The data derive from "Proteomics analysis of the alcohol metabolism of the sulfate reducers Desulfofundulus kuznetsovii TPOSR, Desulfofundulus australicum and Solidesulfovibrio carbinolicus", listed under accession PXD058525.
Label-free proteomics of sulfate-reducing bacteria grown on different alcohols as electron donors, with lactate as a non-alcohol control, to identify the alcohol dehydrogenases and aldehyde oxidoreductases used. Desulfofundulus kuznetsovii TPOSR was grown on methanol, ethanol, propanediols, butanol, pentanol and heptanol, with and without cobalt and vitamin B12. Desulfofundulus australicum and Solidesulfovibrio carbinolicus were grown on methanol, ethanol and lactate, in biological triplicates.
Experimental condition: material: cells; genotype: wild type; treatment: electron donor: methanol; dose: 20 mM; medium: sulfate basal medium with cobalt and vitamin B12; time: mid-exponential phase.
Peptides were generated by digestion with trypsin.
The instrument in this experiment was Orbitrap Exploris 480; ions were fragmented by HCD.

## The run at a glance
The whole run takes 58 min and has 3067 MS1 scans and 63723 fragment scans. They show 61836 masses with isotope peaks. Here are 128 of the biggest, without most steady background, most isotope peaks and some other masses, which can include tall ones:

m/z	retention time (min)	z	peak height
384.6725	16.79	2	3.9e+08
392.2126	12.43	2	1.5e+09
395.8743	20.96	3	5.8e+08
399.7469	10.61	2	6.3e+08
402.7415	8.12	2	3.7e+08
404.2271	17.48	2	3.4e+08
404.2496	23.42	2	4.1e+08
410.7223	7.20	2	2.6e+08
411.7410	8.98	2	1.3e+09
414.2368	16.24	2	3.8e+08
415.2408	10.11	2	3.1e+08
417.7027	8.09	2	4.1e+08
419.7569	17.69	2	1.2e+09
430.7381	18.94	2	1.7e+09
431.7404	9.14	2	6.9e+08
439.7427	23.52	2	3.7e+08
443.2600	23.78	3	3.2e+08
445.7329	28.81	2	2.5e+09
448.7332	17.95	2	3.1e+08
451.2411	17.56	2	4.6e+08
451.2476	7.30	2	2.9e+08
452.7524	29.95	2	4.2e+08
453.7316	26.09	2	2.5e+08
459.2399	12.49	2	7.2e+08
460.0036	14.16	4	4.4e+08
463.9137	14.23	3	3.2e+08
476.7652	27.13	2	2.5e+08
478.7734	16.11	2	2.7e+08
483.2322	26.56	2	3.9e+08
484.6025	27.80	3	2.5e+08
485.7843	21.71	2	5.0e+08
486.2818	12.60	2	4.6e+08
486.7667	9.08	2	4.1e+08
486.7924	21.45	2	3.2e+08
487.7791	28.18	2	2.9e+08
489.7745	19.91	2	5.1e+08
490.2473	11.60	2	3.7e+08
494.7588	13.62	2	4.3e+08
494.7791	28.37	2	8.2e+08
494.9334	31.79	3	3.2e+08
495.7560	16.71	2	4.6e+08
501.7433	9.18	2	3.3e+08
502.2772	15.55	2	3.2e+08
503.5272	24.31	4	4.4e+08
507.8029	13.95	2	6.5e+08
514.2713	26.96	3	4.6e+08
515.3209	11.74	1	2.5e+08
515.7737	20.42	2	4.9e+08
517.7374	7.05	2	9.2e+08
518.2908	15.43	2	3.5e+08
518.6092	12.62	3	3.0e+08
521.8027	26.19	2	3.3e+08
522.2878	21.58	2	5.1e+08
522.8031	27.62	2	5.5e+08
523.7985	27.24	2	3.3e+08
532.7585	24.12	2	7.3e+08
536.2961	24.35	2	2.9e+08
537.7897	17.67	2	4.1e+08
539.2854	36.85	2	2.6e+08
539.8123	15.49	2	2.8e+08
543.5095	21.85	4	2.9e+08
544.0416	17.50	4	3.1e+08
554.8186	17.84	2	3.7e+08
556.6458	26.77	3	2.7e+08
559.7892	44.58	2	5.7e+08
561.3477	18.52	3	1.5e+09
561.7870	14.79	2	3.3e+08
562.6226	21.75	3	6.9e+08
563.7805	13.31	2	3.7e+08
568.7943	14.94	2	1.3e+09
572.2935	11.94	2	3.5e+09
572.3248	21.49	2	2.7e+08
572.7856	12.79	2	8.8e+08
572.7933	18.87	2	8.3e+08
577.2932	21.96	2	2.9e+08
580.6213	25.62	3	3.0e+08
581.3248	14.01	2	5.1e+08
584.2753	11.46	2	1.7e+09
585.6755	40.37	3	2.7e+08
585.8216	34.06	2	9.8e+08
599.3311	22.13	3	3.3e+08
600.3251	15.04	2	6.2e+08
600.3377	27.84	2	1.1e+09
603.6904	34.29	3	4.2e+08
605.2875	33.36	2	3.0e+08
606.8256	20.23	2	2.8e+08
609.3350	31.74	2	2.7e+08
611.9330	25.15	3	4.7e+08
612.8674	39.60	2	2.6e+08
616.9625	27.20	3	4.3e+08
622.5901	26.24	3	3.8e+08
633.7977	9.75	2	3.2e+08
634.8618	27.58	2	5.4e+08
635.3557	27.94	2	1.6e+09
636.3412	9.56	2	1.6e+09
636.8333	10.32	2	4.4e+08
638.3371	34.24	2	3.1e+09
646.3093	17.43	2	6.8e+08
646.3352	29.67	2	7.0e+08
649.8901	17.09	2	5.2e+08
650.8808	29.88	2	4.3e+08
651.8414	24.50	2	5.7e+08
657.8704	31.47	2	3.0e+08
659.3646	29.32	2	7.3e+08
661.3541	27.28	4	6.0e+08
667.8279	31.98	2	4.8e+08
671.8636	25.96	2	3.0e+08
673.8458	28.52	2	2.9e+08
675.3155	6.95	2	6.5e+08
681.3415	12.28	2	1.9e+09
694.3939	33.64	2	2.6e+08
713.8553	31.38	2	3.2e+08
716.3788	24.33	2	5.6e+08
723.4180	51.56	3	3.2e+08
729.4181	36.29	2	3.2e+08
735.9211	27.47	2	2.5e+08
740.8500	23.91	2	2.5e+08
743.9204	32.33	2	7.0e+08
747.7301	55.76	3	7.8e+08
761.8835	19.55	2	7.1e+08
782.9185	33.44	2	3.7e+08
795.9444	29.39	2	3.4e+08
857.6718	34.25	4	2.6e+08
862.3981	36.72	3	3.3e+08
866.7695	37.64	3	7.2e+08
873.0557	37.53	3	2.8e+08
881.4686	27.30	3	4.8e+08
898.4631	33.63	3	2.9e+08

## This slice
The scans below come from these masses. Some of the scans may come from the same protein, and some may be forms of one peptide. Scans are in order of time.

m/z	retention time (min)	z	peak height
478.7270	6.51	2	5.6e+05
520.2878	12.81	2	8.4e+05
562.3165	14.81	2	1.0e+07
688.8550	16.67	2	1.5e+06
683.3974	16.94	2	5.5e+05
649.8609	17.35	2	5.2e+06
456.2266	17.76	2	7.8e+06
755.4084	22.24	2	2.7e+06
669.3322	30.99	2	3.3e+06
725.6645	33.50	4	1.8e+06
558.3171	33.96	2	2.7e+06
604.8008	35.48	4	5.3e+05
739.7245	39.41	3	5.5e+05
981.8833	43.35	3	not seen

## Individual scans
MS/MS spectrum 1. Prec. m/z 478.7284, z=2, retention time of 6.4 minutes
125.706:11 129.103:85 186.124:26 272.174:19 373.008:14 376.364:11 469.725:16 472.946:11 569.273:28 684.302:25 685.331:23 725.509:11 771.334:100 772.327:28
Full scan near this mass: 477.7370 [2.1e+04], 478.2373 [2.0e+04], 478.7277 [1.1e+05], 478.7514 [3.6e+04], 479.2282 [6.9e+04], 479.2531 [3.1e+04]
Possible peptides:
1) GKSDSGYSR, probability 90%
From: Uncharacterized protein (C3Y92_13425, A0A4P6HS49, Solidesulfovibrio carbinolicus)
What each peak is: 186.124 is b2; 469.725 is p-H2O^2+; 569.273 is y5; 684.302 is y6; 771.334 is y7

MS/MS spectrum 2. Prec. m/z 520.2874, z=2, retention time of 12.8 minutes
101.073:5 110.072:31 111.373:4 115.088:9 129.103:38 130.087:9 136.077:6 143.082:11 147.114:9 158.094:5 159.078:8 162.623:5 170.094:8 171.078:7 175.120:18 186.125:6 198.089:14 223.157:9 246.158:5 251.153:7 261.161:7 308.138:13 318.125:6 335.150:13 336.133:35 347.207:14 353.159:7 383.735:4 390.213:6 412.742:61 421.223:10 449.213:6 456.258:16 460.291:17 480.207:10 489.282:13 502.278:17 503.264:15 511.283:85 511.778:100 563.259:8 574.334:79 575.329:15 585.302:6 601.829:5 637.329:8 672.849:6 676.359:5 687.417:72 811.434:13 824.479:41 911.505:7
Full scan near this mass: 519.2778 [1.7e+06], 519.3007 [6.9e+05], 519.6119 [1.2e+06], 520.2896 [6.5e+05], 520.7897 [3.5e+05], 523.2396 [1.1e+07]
Possible peptides:
1) QSHLNLTAR, probability 99%
From: Uncharacterized protein (C3Y92_13425, A0A4P6HS49, Solidesulfovibrio carbinolicus)
What each peak is: 101.073 is a1; 110.072 is H immonium; 158.094 is y1-NH3; 175.120 is y1; 198.089 is b2-H2O; 223.157 is int HL-CO; 246.158 is y2; 251.153 is int HL; 335.150 is b3-H2O; 336.133 is b3-NH3; 347.207 is y3; 353.159 is b3; 412.742 is y7^2+; 449.213 is b4-NH3; 456.258 is y8^2+; 460.291 is y4; 511.283 is p-H2O^2+; 511.778 is p-NH3^2+; 563.259 is b5-NH3; 574.334 is y5; 687.417 is y6; 824.479 is y7; 911.505 is y8

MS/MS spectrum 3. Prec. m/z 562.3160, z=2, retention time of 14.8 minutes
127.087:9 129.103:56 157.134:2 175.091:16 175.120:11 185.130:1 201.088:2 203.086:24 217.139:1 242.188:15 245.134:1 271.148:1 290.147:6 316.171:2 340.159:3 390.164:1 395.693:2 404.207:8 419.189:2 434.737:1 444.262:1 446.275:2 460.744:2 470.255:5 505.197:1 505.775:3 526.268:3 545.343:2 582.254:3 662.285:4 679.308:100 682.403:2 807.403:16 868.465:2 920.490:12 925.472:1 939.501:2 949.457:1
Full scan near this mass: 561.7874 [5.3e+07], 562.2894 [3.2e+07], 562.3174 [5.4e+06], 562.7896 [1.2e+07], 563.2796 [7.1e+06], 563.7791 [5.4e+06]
Possible peptides:
1) LAAGEHVLTGR, probability 90%
From: Uncharacterized protein (C3Y92_13425, A0A4P6HS49, Solidesulfovibrio carbinolicus)
What each peak is: 157.134 is a2; 175.120 is y1; 185.130 is b2; 290.147 is b6^2+; 434.737 is y8^2+; 446.275 is y4; 470.255 is y9^2+; 505.775 is y10^2+; 545.343 is y5; 682.403 is y6; 868.465 is y8; 939.501 is y9
Further peaks fit a co-eluting peptide: AMLKPYEDR/2 at m/z 561.79, with 203.086 is b2; 316.171 is b3; 419.189 is y3; 444.262 is b4; 582.254 is y4; 679.308 is y5; 807.403 is y6; 920.490 is y7

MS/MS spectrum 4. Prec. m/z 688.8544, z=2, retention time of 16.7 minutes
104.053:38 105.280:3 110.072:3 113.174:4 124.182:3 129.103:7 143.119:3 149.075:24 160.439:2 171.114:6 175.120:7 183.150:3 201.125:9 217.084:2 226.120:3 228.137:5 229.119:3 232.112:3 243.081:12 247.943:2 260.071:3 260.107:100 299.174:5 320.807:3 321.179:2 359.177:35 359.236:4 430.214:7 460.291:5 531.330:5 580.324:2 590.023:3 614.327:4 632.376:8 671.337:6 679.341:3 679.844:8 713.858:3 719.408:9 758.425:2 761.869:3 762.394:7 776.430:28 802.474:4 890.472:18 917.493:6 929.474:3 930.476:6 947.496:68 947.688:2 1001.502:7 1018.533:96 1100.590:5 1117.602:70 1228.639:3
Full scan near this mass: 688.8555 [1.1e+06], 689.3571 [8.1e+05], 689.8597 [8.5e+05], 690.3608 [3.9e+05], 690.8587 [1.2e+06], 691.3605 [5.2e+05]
Possible peptides:
1) MQVAGNGSTATALR, probability 99%
From: Uncharacterized protein (C3Y92_13425, A0A4P6HS49, Solidesulfovibrio carbinolicus)
What each peak is: 104.053 is M immonium; 143.119 is int VA-CO; 171.114 is int VA; 175.120 is y1; 228.137 is int QV; 232.112 is a2; 243.081 is b2-NH3; 260.107 is b2; 299.174 is int QVA; 359.177 is b3; 430.214 is b4; 460.291 is y4; 531.330 is y5; 614.327 is y13-H2O^2+; 632.376 is y6; 679.844 is p-H2O^2+; 719.408 is y7; 758.425 is y8-H2O; 776.430 is y8; 890.472 is y9; 930.476 is y10-NH3; 947.496 is y10; 1001.502 is y11-NH3; 1018.533 is y11; 1117.602 is y12; 1228.639 is y13-NH3

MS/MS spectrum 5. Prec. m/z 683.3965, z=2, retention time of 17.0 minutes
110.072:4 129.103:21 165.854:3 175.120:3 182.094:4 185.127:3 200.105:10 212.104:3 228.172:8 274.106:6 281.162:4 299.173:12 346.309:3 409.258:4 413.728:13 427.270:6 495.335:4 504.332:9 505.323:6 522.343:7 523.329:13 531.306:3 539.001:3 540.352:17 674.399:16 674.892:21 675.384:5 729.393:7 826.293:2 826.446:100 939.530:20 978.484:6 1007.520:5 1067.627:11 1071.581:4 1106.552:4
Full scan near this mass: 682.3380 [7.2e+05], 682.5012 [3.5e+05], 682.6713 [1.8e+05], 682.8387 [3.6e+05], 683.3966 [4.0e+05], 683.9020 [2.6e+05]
Possible peptides:
1) QAVKLPPGAEVTR, probability 99%
From: Uncharacterized protein (C3Y92_13425, A0A4P6HS49, Solidesulfovibrio carbinolicus)
What each peak is: 175.120 is y1; 182.094 is b2-H2O; 200.105 is b2; 228.172 is int VK; 281.162 is b3-H2O; 299.173 is b3; 409.258 is b4-H2O; 413.728 is y8^2+; 427.270 is b4; 522.343 is b5-H2O; 523.329 is b5-NH3; 540.352 is b5; 674.399 is p-H2O^2+; 674.892 is p-NH3^2+; 729.393 is y7; 826.446 is y8; 939.530 is y9; 1067.627 is y10

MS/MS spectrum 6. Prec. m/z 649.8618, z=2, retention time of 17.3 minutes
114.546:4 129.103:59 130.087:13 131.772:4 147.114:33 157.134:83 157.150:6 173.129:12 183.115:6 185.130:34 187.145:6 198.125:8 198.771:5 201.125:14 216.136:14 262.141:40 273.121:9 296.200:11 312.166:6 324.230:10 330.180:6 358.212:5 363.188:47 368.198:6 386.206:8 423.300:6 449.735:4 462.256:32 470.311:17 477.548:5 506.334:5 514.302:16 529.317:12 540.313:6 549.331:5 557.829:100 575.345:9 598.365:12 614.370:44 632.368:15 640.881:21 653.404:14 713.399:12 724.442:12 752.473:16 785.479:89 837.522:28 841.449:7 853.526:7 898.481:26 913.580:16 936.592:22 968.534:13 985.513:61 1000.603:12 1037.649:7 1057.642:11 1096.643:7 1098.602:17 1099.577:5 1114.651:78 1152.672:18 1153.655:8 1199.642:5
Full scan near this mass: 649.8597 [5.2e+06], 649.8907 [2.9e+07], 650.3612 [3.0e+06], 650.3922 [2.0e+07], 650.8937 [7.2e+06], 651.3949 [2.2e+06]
Possible peptides:
1) VTISGQDQPVVR, probability 99%
From: Uncharacterized protein (C3Y92_13425, A0A4P6HS49, Solidesulfovibrio carbinolicus)
What each peak is: 173.129 is a2; 183.115 is b2-H2O; 201.125 is b2; 296.200 is b3-H2O; 470.311 is y4; 598.365 is y5; 713.399 is y6; 841.449 is y7; 898.481 is y8; 985.513 is y9; 1098.602 is y10; 1199.642 is y11
Further peaks fit a co-eluting peptide: ALGGSKPLIVTDK/2 at m/z 649.89, with 147.114 is y1; 185.130 is b2; 262.141 is y2; 363.188 is y3; 386.206 is b5; 462.256 is y4; 514.302 is b6; 575.345 is y5; 724.442 is b8; 785.479 is y7; 837.522 is b9; 913.580 is y8; 936.592 is b10; 1000.603 is y9; 1114.651 is y11; 1152.672 is b12

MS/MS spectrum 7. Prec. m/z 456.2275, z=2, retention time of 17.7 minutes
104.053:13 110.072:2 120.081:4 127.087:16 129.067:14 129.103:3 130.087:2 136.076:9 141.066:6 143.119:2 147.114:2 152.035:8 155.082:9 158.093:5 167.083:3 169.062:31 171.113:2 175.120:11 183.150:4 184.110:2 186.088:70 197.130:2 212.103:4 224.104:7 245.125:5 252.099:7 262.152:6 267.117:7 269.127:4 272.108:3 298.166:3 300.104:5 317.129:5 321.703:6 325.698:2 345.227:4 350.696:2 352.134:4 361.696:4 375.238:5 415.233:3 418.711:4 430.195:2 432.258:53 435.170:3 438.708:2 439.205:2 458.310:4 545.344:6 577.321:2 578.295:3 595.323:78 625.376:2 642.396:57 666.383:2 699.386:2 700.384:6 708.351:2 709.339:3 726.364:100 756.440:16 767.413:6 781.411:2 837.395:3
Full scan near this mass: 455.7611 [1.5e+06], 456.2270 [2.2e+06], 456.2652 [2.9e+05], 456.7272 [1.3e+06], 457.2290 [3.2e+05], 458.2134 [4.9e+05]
Possible peptides: no peptide assigned
Part of the spectrum fits: GPNPSLGLR/2 at m/z 455.76, with 155.082 is b2; 175.120 is y1; 269.127 is b3; 345.227 is y3; 458.310 is y4; 545.344 is y5; 642.396 is y6; 756.440 is y7

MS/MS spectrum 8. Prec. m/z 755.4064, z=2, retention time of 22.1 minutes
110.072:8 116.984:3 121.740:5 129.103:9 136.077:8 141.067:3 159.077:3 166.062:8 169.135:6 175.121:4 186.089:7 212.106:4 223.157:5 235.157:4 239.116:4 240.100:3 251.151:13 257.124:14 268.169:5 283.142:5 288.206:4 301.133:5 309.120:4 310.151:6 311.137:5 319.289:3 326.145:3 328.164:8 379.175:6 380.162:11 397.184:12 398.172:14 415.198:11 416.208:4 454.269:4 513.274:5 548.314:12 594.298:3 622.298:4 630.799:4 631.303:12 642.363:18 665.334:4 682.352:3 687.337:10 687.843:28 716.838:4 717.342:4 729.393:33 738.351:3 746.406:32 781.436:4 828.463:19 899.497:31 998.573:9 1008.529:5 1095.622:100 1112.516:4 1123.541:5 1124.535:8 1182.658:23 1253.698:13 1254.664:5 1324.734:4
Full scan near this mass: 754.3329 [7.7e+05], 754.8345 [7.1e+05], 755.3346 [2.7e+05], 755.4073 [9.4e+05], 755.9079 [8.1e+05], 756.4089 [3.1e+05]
Possible peptides:
1) QGAASPVAVSPAGELR, probability 99%
From: Uncharacterized protein (C3Y92_13425, A0A4P6HS49, Solidesulfovibrio carbinolicus)
What each peak is: 141.067 is int AS-H2O; 159.077 is int AS; 175.121 is y1; 186.089 is b2; 239.116 is b3-H2O; 240.100 is b3-NH3; 257.124 is b3; 268.169 is int PVA; 288.206 is y2; 310.151 is b4-H2O; 311.137 is b4-NH3; 328.164 is b4; 397.184 is b5-H2O; 398.172 is b5-NH3; 415.198 is b5; 454.269 is int PVAVS; 548.314 is y11^2+; 594.298 is b7-NH3; 642.363 is y6; 665.334 is b8-NH3; 682.352 is b8; 729.393 is y7; 746.406 is p-H2O^2+; 781.436 is b9; 828.463 is y8; 899.497 is y9; 998.573 is y10; 1095.622 is y11; 1182.658 is y12; 1253.698 is y13; 1324.734 is y14

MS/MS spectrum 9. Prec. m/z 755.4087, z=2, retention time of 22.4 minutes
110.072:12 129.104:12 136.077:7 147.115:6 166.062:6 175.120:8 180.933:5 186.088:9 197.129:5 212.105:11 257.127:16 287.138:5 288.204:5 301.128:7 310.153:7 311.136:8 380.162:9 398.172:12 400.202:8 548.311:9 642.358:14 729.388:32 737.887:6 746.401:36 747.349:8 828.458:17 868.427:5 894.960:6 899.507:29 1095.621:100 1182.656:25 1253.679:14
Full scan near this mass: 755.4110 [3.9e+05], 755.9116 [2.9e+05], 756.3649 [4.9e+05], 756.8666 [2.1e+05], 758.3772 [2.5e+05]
Same precursor as scan 8 and at about the same time. Shared peaks include scan 8's y6, y7, y8, y9, y11, y11^2+, y12 and y13.
Possible peptides:
1) QGAASPVAVSPAGELR, probability 99%
From: Uncharacterized protein (C3Y92_13425, A0A4P6HS49, Solidesulfovibrio carbinolicus)
What each peak is: 175.120 is y1; 186.088 is b2; 197.129 is int PV; 257.127 is b3; 287.138 is int GAAS; 288.204 is y2; 310.153 is b4-H2O; 311.136 is b4-NH3; 398.172 is b5-NH3; 548.311 is y11^2+; 642.358 is y6; 729.388 is y7; 746.401 is p-H2O^2+; 828.458 is y8; 899.507 is y9; 1095.621 is y11; 1182.656 is y12; 1253.679 is y13

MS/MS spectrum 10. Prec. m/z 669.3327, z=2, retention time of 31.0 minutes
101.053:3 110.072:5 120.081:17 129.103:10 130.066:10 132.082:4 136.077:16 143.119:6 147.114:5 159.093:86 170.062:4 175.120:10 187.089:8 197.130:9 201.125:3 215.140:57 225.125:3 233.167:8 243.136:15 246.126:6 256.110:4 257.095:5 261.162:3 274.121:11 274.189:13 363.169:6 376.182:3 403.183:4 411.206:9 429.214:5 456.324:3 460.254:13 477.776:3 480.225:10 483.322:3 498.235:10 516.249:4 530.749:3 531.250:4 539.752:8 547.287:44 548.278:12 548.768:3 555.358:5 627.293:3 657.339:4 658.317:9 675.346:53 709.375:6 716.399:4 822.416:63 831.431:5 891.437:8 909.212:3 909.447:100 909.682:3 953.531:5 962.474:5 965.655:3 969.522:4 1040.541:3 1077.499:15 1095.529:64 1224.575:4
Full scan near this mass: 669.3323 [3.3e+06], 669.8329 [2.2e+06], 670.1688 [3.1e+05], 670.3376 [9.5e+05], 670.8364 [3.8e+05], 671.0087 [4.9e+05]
Possible peptides:
1) EIWSFQSGEVR, probability 99%
From: Uncharacterized protein (C3Y92_13425, A0A4P6HS49, Solidesulfovibrio carbinolicus)
What each peak is: 120.081 is F immonium; 159.093 is W immonium; 175.120 is y1; 215.140 is a2; 225.125 is b2-H2O; 243.136 is b2; 246.126 is int WS-CO; 256.110 is int WS-H2O; 274.121 is int WS; 274.189 is y2; 363.169 is int SFQ; 411.206 is b3-H2O; 429.214 is b3; 460.254 is y4; 498.235 is b4-H2O; 516.249 is b4; 539.752 is y9-NH3^2+; 547.287 is y5; 657.339 is y6-H2O; 658.317 is y6-NH3; 675.346 is y6; 822.416 is y7; 891.437 is y8-H2O; 909.447 is y8; 1095.529 is y9

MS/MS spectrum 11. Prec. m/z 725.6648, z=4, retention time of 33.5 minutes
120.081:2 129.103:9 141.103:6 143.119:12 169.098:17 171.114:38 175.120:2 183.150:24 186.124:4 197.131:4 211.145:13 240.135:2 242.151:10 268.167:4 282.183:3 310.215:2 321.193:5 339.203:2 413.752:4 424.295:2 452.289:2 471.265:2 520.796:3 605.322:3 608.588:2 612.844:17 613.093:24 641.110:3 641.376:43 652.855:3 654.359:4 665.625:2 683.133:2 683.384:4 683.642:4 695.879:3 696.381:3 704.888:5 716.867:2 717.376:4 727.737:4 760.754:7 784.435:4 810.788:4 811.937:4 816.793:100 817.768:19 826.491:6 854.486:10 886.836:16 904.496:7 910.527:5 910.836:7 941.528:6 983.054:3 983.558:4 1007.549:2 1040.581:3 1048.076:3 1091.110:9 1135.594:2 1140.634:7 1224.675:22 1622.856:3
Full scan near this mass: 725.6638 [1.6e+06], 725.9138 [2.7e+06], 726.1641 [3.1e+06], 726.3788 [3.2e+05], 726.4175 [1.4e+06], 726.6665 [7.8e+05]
Possible peptides:
1) VAAPLPAVSEGWRPTLLTVDGKPAGGLAR, probability 90%
From: Uncharacterized protein (C3Y92_13425, A0A4P6HS49, Solidesulfovibrio carbinolicus)
What each peak is: 141.103 is int AP-CO; 143.119 is a2; 169.098 is int AP; 171.114 is b2; 175.120 is y1; 183.150 is int PL-CO; 186.124 is int GK; 211.145 is int PL; 240.135 is int AAP; 242.151 is b3; 268.167 is int PAV; 282.183 is int APL; 321.193 is y7^2+; 339.203 is b4; 413.752 is y9^2+; 424.295 is a5; 452.289 is b5; 471.265 is y10^2+; 520.796 is y11^2+; 641.376 is y7; 683.133 is y27^4+; 683.384 is y27^4+ iso1; 727.737 is y21^3+; 760.754 is y22^3+; 784.435 is y23^3+; 816.793 is y24^3+; 826.491 is y9; 854.486 is y25^3+; 886.836 is y26^3+; 910.527 is y27^3+; 941.528 is y10; 983.054 is y19^2+; 983.558 is y19^2+ iso1; 1040.581 is y11; 1091.110 is y21^2+; 1140.634 is y22^2+; 1224.675 is y24^2+

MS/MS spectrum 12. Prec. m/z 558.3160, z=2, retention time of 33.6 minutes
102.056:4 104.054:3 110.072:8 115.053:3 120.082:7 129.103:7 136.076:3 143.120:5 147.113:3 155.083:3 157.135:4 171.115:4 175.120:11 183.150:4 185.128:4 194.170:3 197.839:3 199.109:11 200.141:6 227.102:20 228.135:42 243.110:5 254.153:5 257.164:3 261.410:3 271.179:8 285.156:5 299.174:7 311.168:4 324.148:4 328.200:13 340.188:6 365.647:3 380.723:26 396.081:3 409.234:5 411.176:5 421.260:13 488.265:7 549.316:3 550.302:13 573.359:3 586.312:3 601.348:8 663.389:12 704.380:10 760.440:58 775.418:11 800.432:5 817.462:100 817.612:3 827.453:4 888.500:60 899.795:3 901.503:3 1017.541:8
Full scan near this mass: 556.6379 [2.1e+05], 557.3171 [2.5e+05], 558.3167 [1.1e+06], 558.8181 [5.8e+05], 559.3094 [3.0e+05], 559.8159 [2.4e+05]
Possible peptides:
1) GGLAGPLEFVR, probability 99%
From: Uncharacterized protein (C3Y92_13425, A0A4P6HS49, Solidesulfovibrio carbinolicus)
What each peak is: 102.056 is E immonium; 115.053 is b2; 120.082 is F immonium; 143.120 is int GL-CO; 155.083 is int GP; 157.135 is int LA-CO; 171.115 is int GL; 175.120 is y1; 185.128 is int LA; 200.141 is a3; 228.135 is b3; 257.164 is y2-NH3; 271.179 is a4; 299.174 is b4; 340.188 is int PLE; 380.723 is y6^2+; 409.234 is y7^2+; 421.260 is y3; 549.316 is p-H2O^2+; 550.302 is y4; 663.389 is y5; 760.440 is y6; 800.432 is y7-NH3; 817.462 is y7; 888.500 is y8

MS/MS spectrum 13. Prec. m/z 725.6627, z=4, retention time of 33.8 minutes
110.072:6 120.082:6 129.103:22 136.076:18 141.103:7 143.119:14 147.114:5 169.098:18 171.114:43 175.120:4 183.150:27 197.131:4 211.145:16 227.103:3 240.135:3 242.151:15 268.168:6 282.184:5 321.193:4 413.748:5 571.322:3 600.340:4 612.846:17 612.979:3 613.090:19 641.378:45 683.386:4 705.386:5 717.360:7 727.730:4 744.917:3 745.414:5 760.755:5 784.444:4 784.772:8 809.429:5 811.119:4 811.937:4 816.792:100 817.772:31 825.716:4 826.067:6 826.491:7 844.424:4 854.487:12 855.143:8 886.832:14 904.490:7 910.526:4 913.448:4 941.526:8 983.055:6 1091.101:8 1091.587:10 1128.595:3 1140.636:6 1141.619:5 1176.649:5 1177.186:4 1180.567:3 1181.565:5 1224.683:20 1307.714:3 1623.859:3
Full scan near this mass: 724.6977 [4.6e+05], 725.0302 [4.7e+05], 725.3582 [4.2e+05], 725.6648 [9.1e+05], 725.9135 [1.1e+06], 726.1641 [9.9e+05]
The same precursor as scan 11 and at about the same time. The peaks in common include scan 11's y22^2+, y22^3+, y23^3+, y24^2+, y24^3+, y25^3+, y26^3+ and y27^3+.
Possible peptides:
1) VAAPLPAVSEGWRPTLLTVDGKPAGGLAR, probability 90%
From: Uncharacterized protein (C3Y92_13425, A0A4P6HS49, Solidesulfovibrio carbinolicus)
What each peak is: 141.103 is int AP-CO; 143.119 is a2; 169.098 is int AP; 171.114 is b2; 175.120 is y1; 183.150 is int PL-CO; 211.145 is int PL; 240.135 is int AAP; 242.151 is b3; 268.168 is int PAV; 282.184 is int APL; 321.193 is y7^2+; 413.748 is y9^2+; 571.322 is y12^2+; 641.378 is y7; 727.730 is y21^3+; 760.755 is y22^3+; 784.444 is y23^3+; 784.772 is y23^3+ iso1; 816.792 is y24^3+; 826.491 is y9; 854.487 is y25^3+; 886.832 is y26^3+; 910.526 is y27^3+; 941.526 is y10; 983.055 is y19^2+; 1091.101 is y21^2+; 1140.636 is y22^2+; 1141.619 is y12; 1224.683 is y24^2+

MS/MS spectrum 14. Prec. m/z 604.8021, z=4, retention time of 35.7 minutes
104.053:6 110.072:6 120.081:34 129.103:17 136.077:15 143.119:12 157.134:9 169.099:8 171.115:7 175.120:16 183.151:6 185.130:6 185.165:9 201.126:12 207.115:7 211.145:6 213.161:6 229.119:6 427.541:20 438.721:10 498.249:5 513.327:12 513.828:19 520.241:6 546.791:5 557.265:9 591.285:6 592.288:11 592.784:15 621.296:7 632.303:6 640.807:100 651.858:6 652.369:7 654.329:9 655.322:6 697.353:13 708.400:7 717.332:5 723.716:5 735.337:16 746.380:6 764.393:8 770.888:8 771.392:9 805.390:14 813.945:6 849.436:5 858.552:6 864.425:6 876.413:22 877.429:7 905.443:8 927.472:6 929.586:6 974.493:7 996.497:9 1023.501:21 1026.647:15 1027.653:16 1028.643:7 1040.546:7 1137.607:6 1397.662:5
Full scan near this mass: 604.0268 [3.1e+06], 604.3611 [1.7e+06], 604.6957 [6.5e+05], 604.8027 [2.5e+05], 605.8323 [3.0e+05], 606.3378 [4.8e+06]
Possible peptides:
1) SRYPSVDAFLPAGGFDREFER, probability 90%
From: Uncharacterized protein (C3Y92_13425, A0A4P6HS49, Solidesulfovibrio carbinolicus)
What each peak is: 120.081 is F immonium; 136.077 is Y immonium; 169.099 is int PA; 175.120 is y1; 183.151 is int LP-CO; 211.145 is int LP; 427.541 is y11^3+; 438.721 is b8^2+; 591.285 is b5; 592.288 is y10^2+; 632.303 is y11-NH3^2+; 640.807 is y11^2+; 697.353 is y12^2+; 770.888 is y13^2+; 771.392 is y13^2+ iso1; 805.390 is b7; 876.413 is b8; 974.493 is b18-H2O^2+; 996.497 is y18-H2O^2+; 1023.501 is b9

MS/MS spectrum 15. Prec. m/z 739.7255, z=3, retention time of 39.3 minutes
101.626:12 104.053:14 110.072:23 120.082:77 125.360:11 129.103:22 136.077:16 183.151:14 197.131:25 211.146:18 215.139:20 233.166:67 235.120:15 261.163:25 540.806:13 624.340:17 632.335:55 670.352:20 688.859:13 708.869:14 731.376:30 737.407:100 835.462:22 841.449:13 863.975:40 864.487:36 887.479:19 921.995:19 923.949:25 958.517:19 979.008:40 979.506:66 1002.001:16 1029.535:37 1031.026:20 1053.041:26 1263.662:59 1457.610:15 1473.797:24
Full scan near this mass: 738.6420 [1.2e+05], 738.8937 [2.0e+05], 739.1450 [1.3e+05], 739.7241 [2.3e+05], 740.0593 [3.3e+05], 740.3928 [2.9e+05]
Possible peptides:
1) LFDDGPVPLPHAAGAWIEGVR, probability 90%
From: Uncharacterized protein (C3Y92_13425, A0A4P6HS49, Solidesulfovibrio carbinolicus)
What each peak is: 110.072 is H immonium; 120.082 is F immonium; 183.151 is int PL-CO; 211.146 is int PL; 233.166 is a2; 235.120 is int PH; 261.163 is b2; 632.335 is y12^2+; 737.407 is y14^2+; 835.462 is y16^2+; 863.975 is y17^2+; 887.479 is y8; 958.517 is y9; 979.008 is y19^2+; 979.506 is y19^2+ iso1; 1029.535 is y10; 1263.662 is y12; 1473.797 is y14

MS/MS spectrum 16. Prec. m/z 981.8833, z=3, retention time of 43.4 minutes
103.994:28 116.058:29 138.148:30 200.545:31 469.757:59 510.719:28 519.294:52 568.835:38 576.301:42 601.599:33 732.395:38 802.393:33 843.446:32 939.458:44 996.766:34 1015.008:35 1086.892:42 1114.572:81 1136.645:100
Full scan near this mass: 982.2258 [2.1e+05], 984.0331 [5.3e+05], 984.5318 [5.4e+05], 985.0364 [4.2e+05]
Possible peptides:
1) RSPTTGPAVAVVPLLAGELPDVAGVSVEGGK, probability 60%
2) other, probability 40%
From: Uncharacterized protein (C3Y92_13425, A0A4P6HS49, Solidesulfovibrio carbinolicus), if the peptide is right
What each peak is: 469.757 is b10^2+; 519.294 is b11^2+; 568.835 is b12^2+; 576.301 is y6; 732.395 is y8; 1114.572 is y12; 1136.645 is b12

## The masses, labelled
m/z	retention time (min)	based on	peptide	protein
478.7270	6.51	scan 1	GKSDSGYSR	Uncharacterized protein (A0A4P6HS49)
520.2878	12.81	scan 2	QSHLNLTAR	Uncharacterized protein (A0A4P6HS49)
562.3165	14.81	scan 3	LAAGEHVLTGR	Uncharacterized protein (A0A4P6HS49)
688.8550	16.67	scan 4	MQVAGNGSTATALR	Uncharacterized protein (A0A4P6HS49)
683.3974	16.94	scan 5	QAVKLPPGAEVTR	Uncharacterized protein (A0A4P6HS49)
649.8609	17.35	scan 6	VTISGQDQPVVR	Uncharacterized protein (A0A4P6HS49)
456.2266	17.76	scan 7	unknown	-
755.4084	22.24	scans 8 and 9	QGAASPVAVSPAGELR	Uncharacterized protein (A0A4P6HS49)
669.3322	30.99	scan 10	EIWSFQSGEVR	Uncharacterized protein (A0A4P6HS49)
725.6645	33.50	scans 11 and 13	VAAPLPAVSEGWRPTLLTVDGKPAGGLAR	Uncharacterized protein (A0A4P6HS49)
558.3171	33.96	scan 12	GGLAGPLEFVR	Uncharacterized protein (A0A4P6HS49)
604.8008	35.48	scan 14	SRYPSVDAFLPAGGFDREFER	Uncharacterized protein (A0A4P6HS49)
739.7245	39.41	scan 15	LFDDGPVPLPHAAGAWIEGVR	Uncharacterized protein (A0A4P6HS49)
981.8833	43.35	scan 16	RSPTTGPAVAVVPLLAGELPDVAGVSVEGGK (uncertain)	Uncharacterized protein (A0A4P6HS49), if the peptide is right

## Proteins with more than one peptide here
- Scans 1, 2, 3, 4, 5, 6, 8, 9, 10, 11, 12, 13, 14 and 15: 12 peptides of Uncharacterized protein (C3Y92_13425, A0A4P6HS49, Solidesulfovibrio carbinolicus). These scans cover residues 83-103, 122-132, 156-171, 279-289, 382-393, 406-435, 616-624, 794-822, 877-887, 1085-1097 and 1279-1292 of its 1378 residues. Scan 16 may belong here too.